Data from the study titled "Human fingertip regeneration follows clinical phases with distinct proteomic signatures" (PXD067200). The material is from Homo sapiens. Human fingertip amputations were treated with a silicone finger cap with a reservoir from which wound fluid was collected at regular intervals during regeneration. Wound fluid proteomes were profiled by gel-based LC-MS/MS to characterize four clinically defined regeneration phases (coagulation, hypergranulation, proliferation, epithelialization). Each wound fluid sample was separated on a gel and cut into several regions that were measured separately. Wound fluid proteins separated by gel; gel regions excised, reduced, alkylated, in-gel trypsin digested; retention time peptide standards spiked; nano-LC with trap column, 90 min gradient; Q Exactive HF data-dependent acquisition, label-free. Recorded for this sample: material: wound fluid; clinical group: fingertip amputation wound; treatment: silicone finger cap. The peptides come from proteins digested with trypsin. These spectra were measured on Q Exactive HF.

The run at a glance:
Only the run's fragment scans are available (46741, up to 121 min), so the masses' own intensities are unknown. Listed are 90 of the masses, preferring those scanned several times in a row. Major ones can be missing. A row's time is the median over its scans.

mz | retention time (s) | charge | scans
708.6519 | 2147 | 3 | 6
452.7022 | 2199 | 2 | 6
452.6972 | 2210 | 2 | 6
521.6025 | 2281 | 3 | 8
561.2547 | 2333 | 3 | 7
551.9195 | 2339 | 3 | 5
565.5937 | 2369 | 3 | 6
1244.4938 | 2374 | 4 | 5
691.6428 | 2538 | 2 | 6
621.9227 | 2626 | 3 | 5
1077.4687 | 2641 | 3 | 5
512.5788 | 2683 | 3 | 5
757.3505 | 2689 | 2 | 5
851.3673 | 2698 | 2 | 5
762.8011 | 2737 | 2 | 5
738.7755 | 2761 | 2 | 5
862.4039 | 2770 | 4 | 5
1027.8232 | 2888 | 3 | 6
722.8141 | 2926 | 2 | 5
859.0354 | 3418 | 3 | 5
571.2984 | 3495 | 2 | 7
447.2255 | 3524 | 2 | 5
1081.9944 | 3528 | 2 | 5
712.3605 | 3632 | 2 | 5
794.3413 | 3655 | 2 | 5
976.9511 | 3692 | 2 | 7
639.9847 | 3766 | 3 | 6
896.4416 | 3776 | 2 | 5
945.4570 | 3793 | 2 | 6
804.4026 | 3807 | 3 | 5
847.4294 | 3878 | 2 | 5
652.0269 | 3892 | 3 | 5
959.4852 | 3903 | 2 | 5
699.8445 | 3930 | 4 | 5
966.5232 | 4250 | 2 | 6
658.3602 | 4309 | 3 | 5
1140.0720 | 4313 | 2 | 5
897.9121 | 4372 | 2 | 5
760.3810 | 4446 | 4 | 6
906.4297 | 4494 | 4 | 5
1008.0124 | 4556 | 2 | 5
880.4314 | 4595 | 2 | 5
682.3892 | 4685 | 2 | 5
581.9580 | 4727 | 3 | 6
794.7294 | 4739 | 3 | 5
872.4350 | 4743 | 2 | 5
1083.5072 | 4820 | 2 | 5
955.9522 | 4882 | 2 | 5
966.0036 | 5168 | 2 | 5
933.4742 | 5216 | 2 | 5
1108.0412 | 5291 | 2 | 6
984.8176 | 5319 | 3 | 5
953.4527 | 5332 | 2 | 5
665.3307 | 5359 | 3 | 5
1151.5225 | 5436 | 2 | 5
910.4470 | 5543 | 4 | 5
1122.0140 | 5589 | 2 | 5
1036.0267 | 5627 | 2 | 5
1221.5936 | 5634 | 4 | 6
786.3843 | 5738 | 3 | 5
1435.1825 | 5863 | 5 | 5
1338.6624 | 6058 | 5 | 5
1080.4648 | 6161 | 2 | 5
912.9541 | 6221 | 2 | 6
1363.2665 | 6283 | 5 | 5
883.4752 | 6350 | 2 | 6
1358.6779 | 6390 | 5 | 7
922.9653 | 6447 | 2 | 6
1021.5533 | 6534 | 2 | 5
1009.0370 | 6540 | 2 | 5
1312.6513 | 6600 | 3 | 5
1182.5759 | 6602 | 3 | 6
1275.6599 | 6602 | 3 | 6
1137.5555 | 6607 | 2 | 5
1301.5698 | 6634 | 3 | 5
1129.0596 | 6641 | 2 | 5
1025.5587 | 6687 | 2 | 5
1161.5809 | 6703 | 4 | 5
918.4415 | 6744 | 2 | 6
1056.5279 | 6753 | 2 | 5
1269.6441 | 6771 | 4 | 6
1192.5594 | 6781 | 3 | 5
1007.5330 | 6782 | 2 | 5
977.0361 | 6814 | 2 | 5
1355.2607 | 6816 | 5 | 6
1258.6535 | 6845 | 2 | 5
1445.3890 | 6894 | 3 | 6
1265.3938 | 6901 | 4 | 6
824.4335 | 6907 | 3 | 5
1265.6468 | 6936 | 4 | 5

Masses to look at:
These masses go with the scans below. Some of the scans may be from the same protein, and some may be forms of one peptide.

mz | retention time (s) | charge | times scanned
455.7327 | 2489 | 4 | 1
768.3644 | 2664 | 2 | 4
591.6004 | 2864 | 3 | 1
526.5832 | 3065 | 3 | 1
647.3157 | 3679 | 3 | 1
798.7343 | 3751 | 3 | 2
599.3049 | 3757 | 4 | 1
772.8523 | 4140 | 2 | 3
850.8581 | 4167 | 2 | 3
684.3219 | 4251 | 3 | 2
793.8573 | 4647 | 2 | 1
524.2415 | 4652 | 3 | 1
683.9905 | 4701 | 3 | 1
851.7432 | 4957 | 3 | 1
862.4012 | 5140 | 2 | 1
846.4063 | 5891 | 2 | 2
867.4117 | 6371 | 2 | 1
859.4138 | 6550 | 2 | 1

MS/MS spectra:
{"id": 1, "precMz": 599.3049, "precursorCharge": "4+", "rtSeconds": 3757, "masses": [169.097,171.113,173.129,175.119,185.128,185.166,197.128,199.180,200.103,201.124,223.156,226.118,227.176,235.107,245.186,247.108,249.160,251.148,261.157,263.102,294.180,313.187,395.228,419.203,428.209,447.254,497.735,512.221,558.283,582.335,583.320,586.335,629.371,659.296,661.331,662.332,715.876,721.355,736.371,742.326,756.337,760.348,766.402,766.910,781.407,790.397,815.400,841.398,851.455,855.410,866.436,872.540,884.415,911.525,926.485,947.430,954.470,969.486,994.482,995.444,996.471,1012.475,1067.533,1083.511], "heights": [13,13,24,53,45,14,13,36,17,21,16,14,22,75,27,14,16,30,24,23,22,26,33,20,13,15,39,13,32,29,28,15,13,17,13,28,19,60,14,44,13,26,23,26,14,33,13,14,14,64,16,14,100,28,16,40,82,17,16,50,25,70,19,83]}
Labelled peaks: y2 (261.157), y4 (447.254), y7 (851.455), b5 (512.221), b6 (659.296), b7 (760.348), b19²⁺ (1067.533), b7-H2O (742.326), b8-H2O (841.398), b10-H2O (1083.511)
Likeliest peptide: [Delta:H(2)C(2)]-AHYGGFTVQNEANKYQISVNK (35%) / something unlisted (65%)
Source protein: Fibrinogen beta chain (FGB, P02675), if the peptide is right

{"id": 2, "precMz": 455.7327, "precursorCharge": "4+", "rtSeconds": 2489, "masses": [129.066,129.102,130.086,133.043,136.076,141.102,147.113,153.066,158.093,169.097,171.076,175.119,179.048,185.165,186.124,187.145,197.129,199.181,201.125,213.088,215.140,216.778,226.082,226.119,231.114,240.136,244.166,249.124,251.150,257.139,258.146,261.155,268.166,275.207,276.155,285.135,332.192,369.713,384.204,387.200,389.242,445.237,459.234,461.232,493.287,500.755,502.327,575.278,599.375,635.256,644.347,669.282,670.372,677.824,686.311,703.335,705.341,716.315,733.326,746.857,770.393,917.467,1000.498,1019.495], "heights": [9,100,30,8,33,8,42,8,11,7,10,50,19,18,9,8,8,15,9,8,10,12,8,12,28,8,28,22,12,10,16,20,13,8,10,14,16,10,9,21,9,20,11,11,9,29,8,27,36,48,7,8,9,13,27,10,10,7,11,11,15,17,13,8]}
Labelled peaks: y1 (147.113), y2 (261.155), y3 (332.192), y4 (461.232), y5 (575.278), y6 (703.335), b4 (493.287), b7 (770.393), b8 (917.467), b8²⁺ (459.234), y1-NH3 (130.086), y6-NH3 (686.311), b2-NH3 (268.166), b9-H2O (1000.498), b9-H2O²⁺ (500.755), a1 (129.102), Y immonium (136.076)
Likeliest peptide: [Carbamidomethyl]-VKAHYGGFTVQNEANK (35%) / VK[Carbamidomethyl]AHYGGFTVQNEANK (20%) / VKAH[Carbamidomethyl]YGGFTVQNEANK (15%) / something unlisted (30%)
Too few site-determining ions to place the modification firmly.
Source protein: Fibrinogen beta chain (FGB, P02675), if the peptide is right

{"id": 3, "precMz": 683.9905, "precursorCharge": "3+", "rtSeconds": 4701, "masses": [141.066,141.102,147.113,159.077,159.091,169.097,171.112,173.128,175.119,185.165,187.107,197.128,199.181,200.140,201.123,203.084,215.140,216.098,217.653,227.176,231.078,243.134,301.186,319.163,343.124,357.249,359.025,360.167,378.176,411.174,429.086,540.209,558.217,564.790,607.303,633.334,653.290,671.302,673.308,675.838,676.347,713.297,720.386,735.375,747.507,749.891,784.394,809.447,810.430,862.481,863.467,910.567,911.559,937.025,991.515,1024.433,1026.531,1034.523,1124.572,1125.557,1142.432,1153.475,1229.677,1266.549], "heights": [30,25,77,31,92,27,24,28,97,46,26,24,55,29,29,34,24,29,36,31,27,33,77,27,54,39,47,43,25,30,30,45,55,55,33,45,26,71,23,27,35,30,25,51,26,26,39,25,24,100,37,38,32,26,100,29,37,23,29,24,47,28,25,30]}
Labelled peaks: y1 (147.113), y3 (319.163), y5 (633.334), y8 (1024.433), y9 (1153.475), y10 (1266.549), b2 (231.078), b5 (558.217), b6 (671.302), b7 (784.394), b9 (1026.531), b4-H2O (411.174), b5-H2O (540.209), b6-H2O (653.290), a2 (203.084), W immonium (159.091)
Likeliest peptide: [Acetyl]-MGPTELLIEM[Oxidation]EDWKGDK (85%) / something unlisted (15%)
Source protein: Fibrinogen beta chain (FGB, P02675)

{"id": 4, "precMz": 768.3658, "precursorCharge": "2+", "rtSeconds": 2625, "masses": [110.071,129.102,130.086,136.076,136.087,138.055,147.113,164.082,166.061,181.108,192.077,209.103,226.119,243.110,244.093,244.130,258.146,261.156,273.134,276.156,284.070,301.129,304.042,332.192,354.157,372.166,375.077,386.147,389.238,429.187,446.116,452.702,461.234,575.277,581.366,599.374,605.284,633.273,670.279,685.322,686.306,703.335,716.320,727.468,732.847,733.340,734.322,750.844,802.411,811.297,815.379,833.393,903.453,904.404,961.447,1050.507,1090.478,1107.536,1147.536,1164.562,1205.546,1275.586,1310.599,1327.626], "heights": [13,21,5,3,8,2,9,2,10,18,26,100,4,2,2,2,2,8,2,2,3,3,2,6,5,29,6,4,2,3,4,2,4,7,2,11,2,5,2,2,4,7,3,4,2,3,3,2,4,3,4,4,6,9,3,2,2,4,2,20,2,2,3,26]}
Labelled peaks: y1 (147.113), y2 (261.156), y3 (332.192), y4 (461.234), y5 (575.277), y6 (703.335), y7 (802.411), y8 (903.453), y9 (1050.507), y10 (1107.536), y11 (1164.562), y12 (1327.626), y13²⁺ (732.847), b2 (209.103), b3 (372.166), b4 (429.187), b6 (633.273), b7 (734.322), b8 (833.393), b9 (961.447), b12 (1275.586), y1-H2O (129.102), y1-NH3 (130.086), y2-NH3 (244.130), y6-H2O (685.322), y6-NH3 (686.306), y11-NH3 (1147.536), y12-NH3 (1310.599), b3-H2O (354.157), b7-H2O (716.320), b8-H2O (815.379), a2 (181.108), a6 (605.284), int QN (243.110), int NE (244.093), int HY-CO (273.134), int HY (301.129), H immonium (110.071), Y immonium (136.076)
Likeliest peptide: AHYGGFTVQNEANK (99%)
Source protein: Fibrinogen beta chain (FGB, P02675)

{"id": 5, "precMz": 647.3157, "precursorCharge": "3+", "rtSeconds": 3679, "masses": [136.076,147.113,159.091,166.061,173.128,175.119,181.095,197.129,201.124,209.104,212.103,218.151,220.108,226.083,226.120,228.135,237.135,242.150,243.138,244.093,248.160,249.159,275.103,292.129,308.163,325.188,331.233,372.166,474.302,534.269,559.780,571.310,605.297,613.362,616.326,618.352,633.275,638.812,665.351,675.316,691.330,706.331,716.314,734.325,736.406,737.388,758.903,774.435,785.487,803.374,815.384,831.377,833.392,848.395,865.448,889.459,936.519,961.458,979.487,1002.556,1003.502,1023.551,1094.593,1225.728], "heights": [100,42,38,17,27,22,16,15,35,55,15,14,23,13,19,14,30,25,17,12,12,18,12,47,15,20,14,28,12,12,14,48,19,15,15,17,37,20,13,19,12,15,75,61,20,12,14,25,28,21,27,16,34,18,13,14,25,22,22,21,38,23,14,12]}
Against scan 4, this peptide measures about 404.21 Da heavier. The peaks in common include that scan's b2, b3, b6, b7, b8 and b9. Shifted by that mass: scan 4's y2 to 665.351 (y5 here), y3 to 736.406 (y6 here), y4 to 865.448 (y7 here), y5 to 979.487 (y8 here).
Labelled peaks: y5 (665.351), y6 (736.406), y7 (865.448), y8 (979.487), b2 (209.104), b3 (372.166), b6 (633.275), b7 (734.325), b8 (833.392), b9 (961.458), y2-H2O (242.150), y2-NH3 (243.138), b7-H2O (716.314), b8-H2O (815.384), a7 (706.331), int NKYQ (534.269), Y immonium (136.076)
Likeliest peptide: AHYGGFTVQNEANKYQI (99%)
Source protein: Fibrinogen beta chain (FGB, P02675)

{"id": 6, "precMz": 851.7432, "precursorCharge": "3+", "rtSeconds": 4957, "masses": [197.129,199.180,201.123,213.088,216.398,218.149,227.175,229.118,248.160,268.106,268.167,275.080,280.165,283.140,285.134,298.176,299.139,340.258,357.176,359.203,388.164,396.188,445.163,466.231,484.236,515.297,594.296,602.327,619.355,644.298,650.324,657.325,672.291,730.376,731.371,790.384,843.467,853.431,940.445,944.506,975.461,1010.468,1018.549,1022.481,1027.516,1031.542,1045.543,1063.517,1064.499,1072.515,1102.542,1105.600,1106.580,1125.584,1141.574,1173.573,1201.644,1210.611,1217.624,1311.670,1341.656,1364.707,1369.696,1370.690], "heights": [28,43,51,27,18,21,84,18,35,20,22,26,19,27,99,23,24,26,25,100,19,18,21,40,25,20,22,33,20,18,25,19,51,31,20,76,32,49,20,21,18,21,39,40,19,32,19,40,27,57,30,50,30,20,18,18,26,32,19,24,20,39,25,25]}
Labelled peaks: y5 (657.325), y9 (1141.574), b2 (285.134), b3 (445.163), b5 (672.291), y7-CH4SO (843.467), b15-NH3²⁺ (940.445), a5 (644.298)
Likeliest peptide: FHC[Carbamidomethyl]NIPGLYYFAYHITVYM[Oxidation]K (90%)
Source protein: Adiponectin (ADIPOQ, Q15848)

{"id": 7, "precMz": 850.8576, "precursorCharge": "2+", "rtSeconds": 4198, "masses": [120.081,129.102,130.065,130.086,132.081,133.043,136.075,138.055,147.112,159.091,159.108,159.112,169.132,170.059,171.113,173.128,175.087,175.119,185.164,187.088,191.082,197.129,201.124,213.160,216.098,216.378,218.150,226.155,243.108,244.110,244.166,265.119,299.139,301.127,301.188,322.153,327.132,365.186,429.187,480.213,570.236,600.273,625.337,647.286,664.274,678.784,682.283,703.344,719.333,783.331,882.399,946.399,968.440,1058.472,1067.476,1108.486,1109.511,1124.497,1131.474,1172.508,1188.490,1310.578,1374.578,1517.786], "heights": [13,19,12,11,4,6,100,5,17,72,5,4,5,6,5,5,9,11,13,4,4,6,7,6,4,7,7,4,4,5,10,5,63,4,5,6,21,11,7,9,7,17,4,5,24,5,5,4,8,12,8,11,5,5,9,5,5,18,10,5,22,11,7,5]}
Labelled peaks: y1 (147.112), y2 (218.150), y3 (365.186), y4 (480.213), y5 (682.283), y6 (783.331), y7 (946.399), y9 (1131.474), y10 (1188.490), y11 (1374.578), b2 (327.132), b4 (570.236), y1-H2O (129.102), y1-NH3 (130.086), y2-NH3 (201.124), y3-CH4SO (301.188), y5-H2O (664.274), y6-CH4SO (719.333), y7-CH4SO (882.399), y9-CH4SO (1067.476), y10-CH4SO (1124.497), y11-CH4SO (1310.578), y11-H2O²⁺ (678.784), a2 (299.139), int GGQ (243.108), int WG (244.110), int YT (265.119), int WGG (301.127), int WGGQ (429.187), Y immonium (136.075), W immonium (159.091)
Likeliest peptide: YYWGGQYTW[Oxidation]DM[Oxidation]AK (90%)
Source protein: Fibrinogen beta chain (FGB, P02675)

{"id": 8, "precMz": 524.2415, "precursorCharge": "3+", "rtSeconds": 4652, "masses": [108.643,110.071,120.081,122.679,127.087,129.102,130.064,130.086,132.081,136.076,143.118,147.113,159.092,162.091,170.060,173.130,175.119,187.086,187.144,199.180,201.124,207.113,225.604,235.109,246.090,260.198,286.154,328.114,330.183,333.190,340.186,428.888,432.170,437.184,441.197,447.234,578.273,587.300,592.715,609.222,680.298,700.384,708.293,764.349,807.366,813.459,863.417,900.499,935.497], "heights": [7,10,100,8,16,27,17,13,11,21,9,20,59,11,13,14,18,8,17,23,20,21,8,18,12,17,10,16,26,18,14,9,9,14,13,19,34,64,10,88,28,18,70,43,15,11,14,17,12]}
Labelled peaks: y1 (147.113), y2 (333.190), y3 (447.234), y4 (578.273), y5 (764.349), y6 (863.417), b4 (437.184), b6 (609.222), b7 (708.293), b8 (807.366), y1-H2O (129.102), y1-NH3 (130.086), a7 (680.298), int WMN (432.170), H immonium (110.071), W immonium (159.092)
Likeliest peptide: [Delta:H(2)C(2)]-HGTDDGVVWMNWK (85%) / something unlisted (15%)
Source protein: Fibrinogen beta chain (FGB, P02675)

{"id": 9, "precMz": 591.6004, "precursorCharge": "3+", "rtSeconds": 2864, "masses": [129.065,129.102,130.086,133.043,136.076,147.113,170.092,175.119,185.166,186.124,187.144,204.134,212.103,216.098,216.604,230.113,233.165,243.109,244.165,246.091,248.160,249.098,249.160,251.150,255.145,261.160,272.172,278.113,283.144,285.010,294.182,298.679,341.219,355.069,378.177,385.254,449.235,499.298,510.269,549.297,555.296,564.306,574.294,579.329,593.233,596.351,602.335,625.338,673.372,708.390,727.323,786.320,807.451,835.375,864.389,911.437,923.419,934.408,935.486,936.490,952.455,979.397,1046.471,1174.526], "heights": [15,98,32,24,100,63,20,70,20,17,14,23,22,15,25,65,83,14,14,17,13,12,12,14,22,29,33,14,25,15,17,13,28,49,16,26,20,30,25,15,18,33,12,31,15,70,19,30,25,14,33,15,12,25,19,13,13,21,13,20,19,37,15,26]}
Labelled peaks: y1 (147.113), y2 (204.134), y5 (449.235), y7 (727.323), y8 (864.389), b2 (261.160), b8 (1046.471), y1-H2O (129.102), y1-NH3 (130.086), y2-H2O (186.124), a2 (233.165), Y immonium (136.076)
Likeliest peptide: IFYNQQN[Deamidated]HYDGSTGK (60%) / IFYN[Deamidated]QQNHYDGSTGK (25%) / IFYNQ[Deamidated]QNHYDGSTGK (5%) / IFYNQQ[Deamidated]NHYDGSTGK (5%)
Too few site-determining ions to place the modification firmly.
Source protein: Adiponectin (ADIPOQ, Q15848)

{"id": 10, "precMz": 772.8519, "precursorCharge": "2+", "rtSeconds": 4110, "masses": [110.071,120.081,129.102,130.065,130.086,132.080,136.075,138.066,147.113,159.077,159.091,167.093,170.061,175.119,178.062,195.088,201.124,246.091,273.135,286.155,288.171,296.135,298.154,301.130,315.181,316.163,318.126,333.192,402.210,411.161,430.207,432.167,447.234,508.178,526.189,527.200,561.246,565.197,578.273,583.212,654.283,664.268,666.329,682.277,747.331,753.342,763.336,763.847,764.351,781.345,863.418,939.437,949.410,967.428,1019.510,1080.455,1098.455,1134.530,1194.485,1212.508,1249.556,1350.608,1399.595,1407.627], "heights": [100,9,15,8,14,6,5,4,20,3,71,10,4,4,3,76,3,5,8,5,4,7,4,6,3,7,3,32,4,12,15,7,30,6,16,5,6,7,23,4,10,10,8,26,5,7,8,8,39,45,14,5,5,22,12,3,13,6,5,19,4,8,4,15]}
Against scan 8, this peptide measures about 26.01 Da lighter. The peaks in common include scan 8's y1, y2, y3, y4, y5 and y6. Moved by the same mass: that scan's b4 to 411.161, b6 to 583.212, b7 to 682.277, b8 to 781.345.
Labelled peaks: y1 (147.113), y2 (333.192), y3 (447.234), y4 (578.273), y5 (764.351), y6 (863.418), y8 (1019.510), y9 (1134.530), y10 (1249.556), y11 (1350.608), y12 (1407.627), b2 (195.088), b3 (296.135), b4 (411.161), b5 (526.189), b6 (583.212), b7 (682.277), b8 (781.345), b9 (967.428), b10 (1098.455), b11 (1212.508), y1-H2O (129.102), y1-NH3 (130.086), y2-H2O (315.181), y2-NH3 (316.163), y3-NH3 (430.207), y4-NH3 (561.246), y5-NH3 (747.331), b5-H2O (508.178), b6-H2O (565.197), b7-H2O (664.268), b8-H2O (763.336), b9-H2O (949.410), b10-H2O (1080.455), b11-H2O (1194.485), a2 (167.093), a7 (654.283), precursor-H2O²⁺ (763.847), int GT (159.077), int MN (246.091), int NW-CO (273.135), int VW (286.155), int NW (301.130), int WM (318.126), int WMN (432.167), H immonium (110.071), W immonium (159.091)
Likeliest peptide: HGTDDGVVWMNWK (99%)
Source protein: Fibrinogen beta chain (FGB, P02675)

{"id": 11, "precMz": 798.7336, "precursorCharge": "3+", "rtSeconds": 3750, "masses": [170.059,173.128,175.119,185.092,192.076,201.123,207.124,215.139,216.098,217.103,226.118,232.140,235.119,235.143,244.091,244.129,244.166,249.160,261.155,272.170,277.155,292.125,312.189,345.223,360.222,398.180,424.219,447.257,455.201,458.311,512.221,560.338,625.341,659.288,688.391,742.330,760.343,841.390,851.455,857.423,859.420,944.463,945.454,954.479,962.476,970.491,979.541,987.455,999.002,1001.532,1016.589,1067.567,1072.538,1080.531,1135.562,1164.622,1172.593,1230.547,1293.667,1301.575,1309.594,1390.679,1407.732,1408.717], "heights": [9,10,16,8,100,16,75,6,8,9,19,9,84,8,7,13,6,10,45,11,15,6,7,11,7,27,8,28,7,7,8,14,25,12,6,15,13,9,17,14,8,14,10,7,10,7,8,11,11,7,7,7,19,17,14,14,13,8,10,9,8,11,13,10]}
Labelled peaks: y2 (261.155), y3 (360.222), y4 (447.257), y5 (560.338), y6 (688.391), y7 (851.455), y8 (979.541), y10 (1164.622), y11 (1293.667), y12 (1407.732), y17²⁺ (970.491), y18²⁺ (999.002), y19²⁺ (1080.531), b2 (235.119), b3 (398.180), b4 (455.201), b5 (512.221), b6 (659.288), b7 (760.343), b8 (859.420), b9 (987.455), b11 (1230.547), b12 (1301.575), y2-NH3 (244.129), y12-NH3 (1390.679), b2-H2O (217.103), b7-H2O (742.330), b8-H2O (841.390), a2 (207.124), int TV-CO (173.128), int TV (201.123), int NE-CO (216.098), int NE (244.091), int YQ (292.125)
Likeliest peptide: [Delta:H(2)C(2)]-AHYGGFTVQNEANKYQISVNK (90%)
Source protein: Fibrinogen beta chain (FGB, P02675)

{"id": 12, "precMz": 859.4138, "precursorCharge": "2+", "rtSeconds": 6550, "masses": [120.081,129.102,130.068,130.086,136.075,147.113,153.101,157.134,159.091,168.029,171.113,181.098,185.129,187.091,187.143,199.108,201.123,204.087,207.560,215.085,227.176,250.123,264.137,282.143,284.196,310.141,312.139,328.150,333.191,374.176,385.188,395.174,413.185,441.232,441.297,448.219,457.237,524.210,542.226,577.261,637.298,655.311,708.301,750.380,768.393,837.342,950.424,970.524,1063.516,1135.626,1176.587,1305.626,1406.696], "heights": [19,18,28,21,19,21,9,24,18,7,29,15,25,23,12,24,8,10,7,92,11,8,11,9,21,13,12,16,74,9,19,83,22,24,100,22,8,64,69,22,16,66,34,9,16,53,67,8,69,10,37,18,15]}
Labelled peaks: y1 (147.113), y2 (333.191), y3 (448.219), y4 (577.261), y5 (708.301), y6 (837.342), y7 (950.424), y8 (1063.516), y9 (1176.587), y10 (1305.626), y11 (1406.696), b2 (215.085), b3 (312.139), b4 (413.185), b5 (542.226), b6 (655.311), b7 (768.393), y1-H2O (129.102), y1-NH3 (130.086), b4-H2O (395.174), b6-H2O (637.298), b7-H2O (750.380), a1 (130.068), a2 (187.091), a4 (385.188), int PT-CO (171.113), int PT-H2O (181.098), int PT (199.108), int LL (227.176), int PTE-H2O (310.141), int PTE (328.150), int IEM (374.176), int PTEL (441.232), W immonium (159.091)
Likeliest peptide: [Delta:H(2)C(2)]-MGPTELLIEMEDWK (85%) / something unlisted (15%)
Source protein: Fibrinogen beta chain (FGB, P02675)

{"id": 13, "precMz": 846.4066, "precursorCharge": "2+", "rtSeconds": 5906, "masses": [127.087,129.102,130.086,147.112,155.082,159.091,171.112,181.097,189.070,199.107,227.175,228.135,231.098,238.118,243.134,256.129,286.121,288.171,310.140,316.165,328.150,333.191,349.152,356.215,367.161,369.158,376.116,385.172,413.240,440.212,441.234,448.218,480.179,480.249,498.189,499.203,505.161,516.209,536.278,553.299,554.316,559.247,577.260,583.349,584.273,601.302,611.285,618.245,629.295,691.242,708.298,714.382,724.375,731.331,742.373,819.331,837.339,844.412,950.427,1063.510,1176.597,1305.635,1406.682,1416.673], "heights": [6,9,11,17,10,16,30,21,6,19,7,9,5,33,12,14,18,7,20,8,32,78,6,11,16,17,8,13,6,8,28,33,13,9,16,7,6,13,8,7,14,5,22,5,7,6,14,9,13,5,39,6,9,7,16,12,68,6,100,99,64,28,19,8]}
Compared with scan 12, this peptide measures about 26.01 Da lighter. Recurring here: scan 12's y4, y5, y6, y7, y8, y9, y10 and y11. Moved by the same mass: that scan's b2 to 189.070, b3 to 286.121, b5 to 516.209, b6 to 629.295, b7 to 742.373.
Labelled peaks: y1 (147.112), y2 (333.191), y3 (448.218), y4 (577.260), y5 (708.298), y6 (837.339), y7 (950.427), y8 (1063.510), y9 (1176.597), y10 (1305.635), y11 (1406.682), b2 (189.070), b3 (286.121), b5 (516.209), b6 (629.295), b7 (742.373), y1-H2O (129.102), y1-NH3 (130.086), y2-NH3 (316.165), y4-H2O (559.247), y6-H2O (819.331), b4-H2O (369.158), b6-H2O (611.285), a6 (601.302), a7 (714.382), int GP-CO (127.087), int GP (155.082), int PT-CO (171.112), int PT-H2O (181.097), int PT (199.107), int LL (227.175), int TE (231.098), int GPT-H2O (238.118), int EL (243.134), int GPT (256.129), int PTE-H2O (310.140), int PTE (328.150), int ELL (356.215), int MED (376.116), int GPTE (385.172), int PTEL (441.234), int EMED (505.161), int PTELL (554.316), W immonium (159.091)
Likeliest peptide: MGPTELLIEMEDWK (99%)
Source protein: Fibrinogen beta chain (FGB, P02675)

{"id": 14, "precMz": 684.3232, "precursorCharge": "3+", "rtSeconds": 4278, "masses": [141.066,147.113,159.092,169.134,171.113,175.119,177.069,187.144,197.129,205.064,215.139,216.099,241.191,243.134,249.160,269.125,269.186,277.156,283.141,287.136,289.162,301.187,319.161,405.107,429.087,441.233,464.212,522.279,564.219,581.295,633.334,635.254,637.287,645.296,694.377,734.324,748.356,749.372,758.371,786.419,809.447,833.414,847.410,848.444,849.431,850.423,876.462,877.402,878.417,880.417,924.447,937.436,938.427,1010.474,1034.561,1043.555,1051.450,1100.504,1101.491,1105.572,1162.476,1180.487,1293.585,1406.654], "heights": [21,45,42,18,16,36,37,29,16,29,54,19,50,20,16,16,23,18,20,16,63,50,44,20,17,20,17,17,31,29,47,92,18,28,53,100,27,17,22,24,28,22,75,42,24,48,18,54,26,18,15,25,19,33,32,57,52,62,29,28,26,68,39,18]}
Labelled peaks: no ion series assigned
Likeliest peptide: none found

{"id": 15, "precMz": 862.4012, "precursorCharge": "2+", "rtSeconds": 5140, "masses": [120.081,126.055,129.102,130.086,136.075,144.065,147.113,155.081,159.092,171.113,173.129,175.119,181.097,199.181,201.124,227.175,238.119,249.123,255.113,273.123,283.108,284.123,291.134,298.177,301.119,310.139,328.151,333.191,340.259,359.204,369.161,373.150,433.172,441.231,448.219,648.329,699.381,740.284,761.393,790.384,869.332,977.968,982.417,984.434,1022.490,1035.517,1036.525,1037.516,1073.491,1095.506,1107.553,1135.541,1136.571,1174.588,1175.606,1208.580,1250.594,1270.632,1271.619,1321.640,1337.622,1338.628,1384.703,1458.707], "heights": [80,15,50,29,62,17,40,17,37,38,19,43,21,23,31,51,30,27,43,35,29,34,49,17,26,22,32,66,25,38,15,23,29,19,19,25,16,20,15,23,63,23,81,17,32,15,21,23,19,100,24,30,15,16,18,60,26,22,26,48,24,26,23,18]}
Relative to scan 13, the neutral mass is about 31.99 Da heavier. Shared peaks include that scan's y1, y2 and y3. Shifted by that mass: that scan's y5 to 740.284, y6 to 869.332, y7 to 982.417, y8 to 1095.506, y9 to 1208.580.
Labelled peaks: y1 (147.113), y2 (333.191), y3 (448.219), y5 (740.284), y6 (869.332), y7 (982.417), y8 (1095.506), y9 (1208.580), y10 (1337.622), y1-H2O (129.102), y1-NH3 (130.086), b4-H2O (369.161), int PTE-H2O (310.139), int PTE (328.151), int LLI (340.259), int PTEL (441.231), W immonium (159.092), y10 iso1 (1338.628)
Likeliest peptide: MGPTELLIEM[Dioxidation]EDWK (90%)
Source protein: Fibrinogen beta chain (FGB, P02675)

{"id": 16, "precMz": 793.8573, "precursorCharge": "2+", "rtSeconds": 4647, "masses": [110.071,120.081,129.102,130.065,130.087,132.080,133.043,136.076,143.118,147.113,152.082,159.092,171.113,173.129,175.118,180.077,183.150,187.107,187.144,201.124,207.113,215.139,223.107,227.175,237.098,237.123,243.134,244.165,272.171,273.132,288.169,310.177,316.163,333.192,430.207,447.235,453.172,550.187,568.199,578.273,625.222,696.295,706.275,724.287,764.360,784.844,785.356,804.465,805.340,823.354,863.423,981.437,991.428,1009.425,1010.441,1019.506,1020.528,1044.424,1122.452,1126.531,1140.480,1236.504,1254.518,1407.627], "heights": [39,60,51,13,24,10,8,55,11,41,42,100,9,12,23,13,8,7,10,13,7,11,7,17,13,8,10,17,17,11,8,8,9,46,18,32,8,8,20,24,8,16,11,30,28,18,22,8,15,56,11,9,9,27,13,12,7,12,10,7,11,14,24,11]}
Against scan 10, the neutral mass is about 42.01 Da heavier. Shared peaks include scan 10's y1, y2, y3, y4, y5, y6, y8 and y12. Shifted by that mass: scan 10's b2 to 237.098, b4 to 453.172, b5 to 568.199, b6 to 625.222, b7 to 724.287.
Labelled peaks: y1 (147.113), y2 (333.192), y3 (447.235), y4 (578.273), y5 (764.360), y6 (863.423), y8 (1019.506), y12 (1407.627), b1 (180.077), b2 (237.098), b4 (453.172), b5 (568.199), b6 (625.222), b7 (724.287), b8 (823.354), b9 (1009.425), b10 (1140.480), b11 (1254.518), y1-H2O (129.102), y1-NH3 (130.087), y2-NH3 (316.163), y3-NH3 (430.207), b5-H2O (550.187), b7-H2O (706.275), b8-H2O (805.340), b9-H2O (991.428), b10-H2O (1122.452), b11-H2O (1236.504), a1 (152.082), a7 (696.295), a9 (981.437), precursor-H2O²⁺ (784.844), H immonium (110.071), W immonium (159.092)
Likeliest peptide: [Acetyl]-HGTDDGVVWMNWK (85%) / something unlisted (15%)
Source protein: Fibrinogen beta chain (FGB, P02675)

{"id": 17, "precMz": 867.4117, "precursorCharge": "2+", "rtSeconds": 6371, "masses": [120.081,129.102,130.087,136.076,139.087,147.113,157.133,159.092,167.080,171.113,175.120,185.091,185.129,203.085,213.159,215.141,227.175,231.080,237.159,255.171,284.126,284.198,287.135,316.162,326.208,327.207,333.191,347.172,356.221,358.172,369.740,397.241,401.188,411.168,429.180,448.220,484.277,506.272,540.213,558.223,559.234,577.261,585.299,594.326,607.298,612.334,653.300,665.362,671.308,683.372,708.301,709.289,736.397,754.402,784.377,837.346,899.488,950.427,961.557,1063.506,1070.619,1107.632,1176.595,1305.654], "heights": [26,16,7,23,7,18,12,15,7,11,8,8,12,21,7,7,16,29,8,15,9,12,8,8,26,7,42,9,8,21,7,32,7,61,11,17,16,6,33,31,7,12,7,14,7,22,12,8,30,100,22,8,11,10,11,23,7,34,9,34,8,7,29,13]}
Against scan 12, the neutral mass is about 16.00 Da heavier. Recurring here: that scan's y2, y3, y4, y5, y6, y7, y8 and y9. Shifted by that mass: that scan's b2 to 231.080, b4 to 429.180, b5 to 558.223, b6 to 671.308.
Labelled peaks: y1 (147.113), y2 (333.191), y3 (448.220), y4 (577.261), y5 (708.301), y6 (837.346), y7 (950.427), y8 (1063.506), y9 (1176.595), b2 (231.080), b4 (429.180), b5 (558.223), b6 (671.308), y1-H2O (129.102), y1-NH3 (130.087), y2-NH3 (316.162), b2-CH4SO (167.080), b4-H2O (411.168), b5-H2O (540.213), b6-H2O (653.300), a2 (203.085), a4 (401.188), int LL (227.175), W immonium (159.092)
Likeliest peptide: [Delta:H(2)C(2)]-M[Oxidation]GPTELLIEMEDWK (85%) / something unlisted (15%)
Source protein: Fibrinogen beta chain (FGB, P02675)

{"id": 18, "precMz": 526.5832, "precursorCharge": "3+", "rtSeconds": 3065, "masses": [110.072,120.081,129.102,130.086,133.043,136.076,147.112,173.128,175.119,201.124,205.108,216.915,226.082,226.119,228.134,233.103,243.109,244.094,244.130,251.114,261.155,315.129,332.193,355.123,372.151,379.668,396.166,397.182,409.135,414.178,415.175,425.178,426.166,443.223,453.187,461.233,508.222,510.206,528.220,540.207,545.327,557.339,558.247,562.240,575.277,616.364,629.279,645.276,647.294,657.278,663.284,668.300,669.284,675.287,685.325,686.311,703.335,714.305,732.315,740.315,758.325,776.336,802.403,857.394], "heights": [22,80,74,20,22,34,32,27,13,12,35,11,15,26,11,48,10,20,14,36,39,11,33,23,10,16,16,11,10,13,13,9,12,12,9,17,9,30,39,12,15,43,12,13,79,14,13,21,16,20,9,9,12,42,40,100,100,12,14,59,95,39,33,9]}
Relative to scan 4, this peptide measures about 42.01 Da heavier. Shared peaks include that scan's y1, y2, y3, y4, y5, y6 and y7. Moved by the same mass: that scan's b2 to 251.114, b3 to 414.178, b6 to 675.287, b7 to 776.336.
Labelled peaks: y1 (147.112), y2 (261.155), y3 (332.193), y4 (461.233), y5 (575.277), y6 (703.335), y7 (802.403), b2 (251.114), b3 (414.178), b5 (528.220), b6 (675.287), b7 (776.336), y1-H2O (129.102), y1-NH3 (130.086), y2-NH3 (244.130), y4-H2O (443.223), y5-NH3 (558.247), y6-H2O (685.325), y6-NH3 (686.311), b2-H2O (233.103), b3-H2O (396.166), b4-H2O (453.187), b5-H2O (510.206), b6-H2O (657.278), b7-H2O (758.325), b7-H2O²⁺ (379.668), b8-H2O (857.394), a6 (647.294), int TV-CO (173.128), int TV (201.124), int NE-H2O (226.082), int VQ (228.134), int QN (243.109), int NE (244.094), int NEA (315.129), int QNE (372.151), int HYGG (415.175), int YGGF (425.178), H immonium (110.072), F immonium (120.081), Y immonium (136.076)
Likeliest peptide: [Acetyl]-AHYGGFTVQNEANK (90%)
Source protein: Fibrinogen beta chain (FGB, P02675)

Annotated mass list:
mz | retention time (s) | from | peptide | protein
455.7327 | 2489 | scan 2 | [Carbamidomethyl]-VKAHYGGFTVQNEANK (only a guess) | FGB, if the peptide is right
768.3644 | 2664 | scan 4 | AHYGGFTVQNEANK | FGB
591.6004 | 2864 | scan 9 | IFYNQQN[Deamidated]HYDGSTGK (site uncertain) | ADIPOQ
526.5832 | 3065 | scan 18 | [Acetyl]-AHYGGFTVQNEANK | FGB
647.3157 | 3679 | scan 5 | AHYGGFTVQNEANKYQI | FGB
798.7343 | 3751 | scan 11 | [Delta:H(2)C(2)]-AHYGGFTVQNEANKYQISVNK | FGB
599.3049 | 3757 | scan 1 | [Delta:H(2)C(2)]-AHYGGFTVQNEANKYQISVNK (only a guess) | FGB, if the peptide is right
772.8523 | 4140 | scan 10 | HGTDDGVVWMNWK | FGB
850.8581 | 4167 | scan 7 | YYWGGQYTW[Oxidation]DM[Oxidation]AK | FGB
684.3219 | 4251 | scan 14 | unassigned | -
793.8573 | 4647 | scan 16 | [Acetyl]-HGTDDGVVWMNWK | FGB
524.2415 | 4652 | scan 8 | [Delta:H(2)C(2)]-HGTDDGVVWMNWK | FGB
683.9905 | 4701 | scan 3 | [Acetyl]-MGPTELLIEM[Oxidation]EDWKGDK | FGB
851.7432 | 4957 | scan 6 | FHC[Carbamidomethyl]NIPGLYYFAYHITVYM[Oxidation]K | ADIPOQ
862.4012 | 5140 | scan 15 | MGPTELLIEM[Dioxidation]EDWK | FGB
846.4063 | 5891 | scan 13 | MGPTELLIEMEDWK | FGB
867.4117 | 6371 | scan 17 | [Delta:H(2)C(2)]-M[Oxidation]GPTELLIEMEDWK | FGB
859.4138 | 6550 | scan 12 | [Delta:H(2)C(2)]-MGPTELLIEMEDWK | FGB

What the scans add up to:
- Scans 3, 4, 5, 7, 8, 10, 11, 12, 13, 15, 16, 17 and 18: 7 peptides of Fibrinogen beta chain (FGB, P02675). These scans cover residues 335-351, 354-374 and 446-471 of its 491 residues. Scans 1 and 2 may belong here too.
- Scans 6 and 9: 2 peptides of Adiponectin (ADIPOQ, Q15848). These scans cover residues 135-169 of its 244 residues.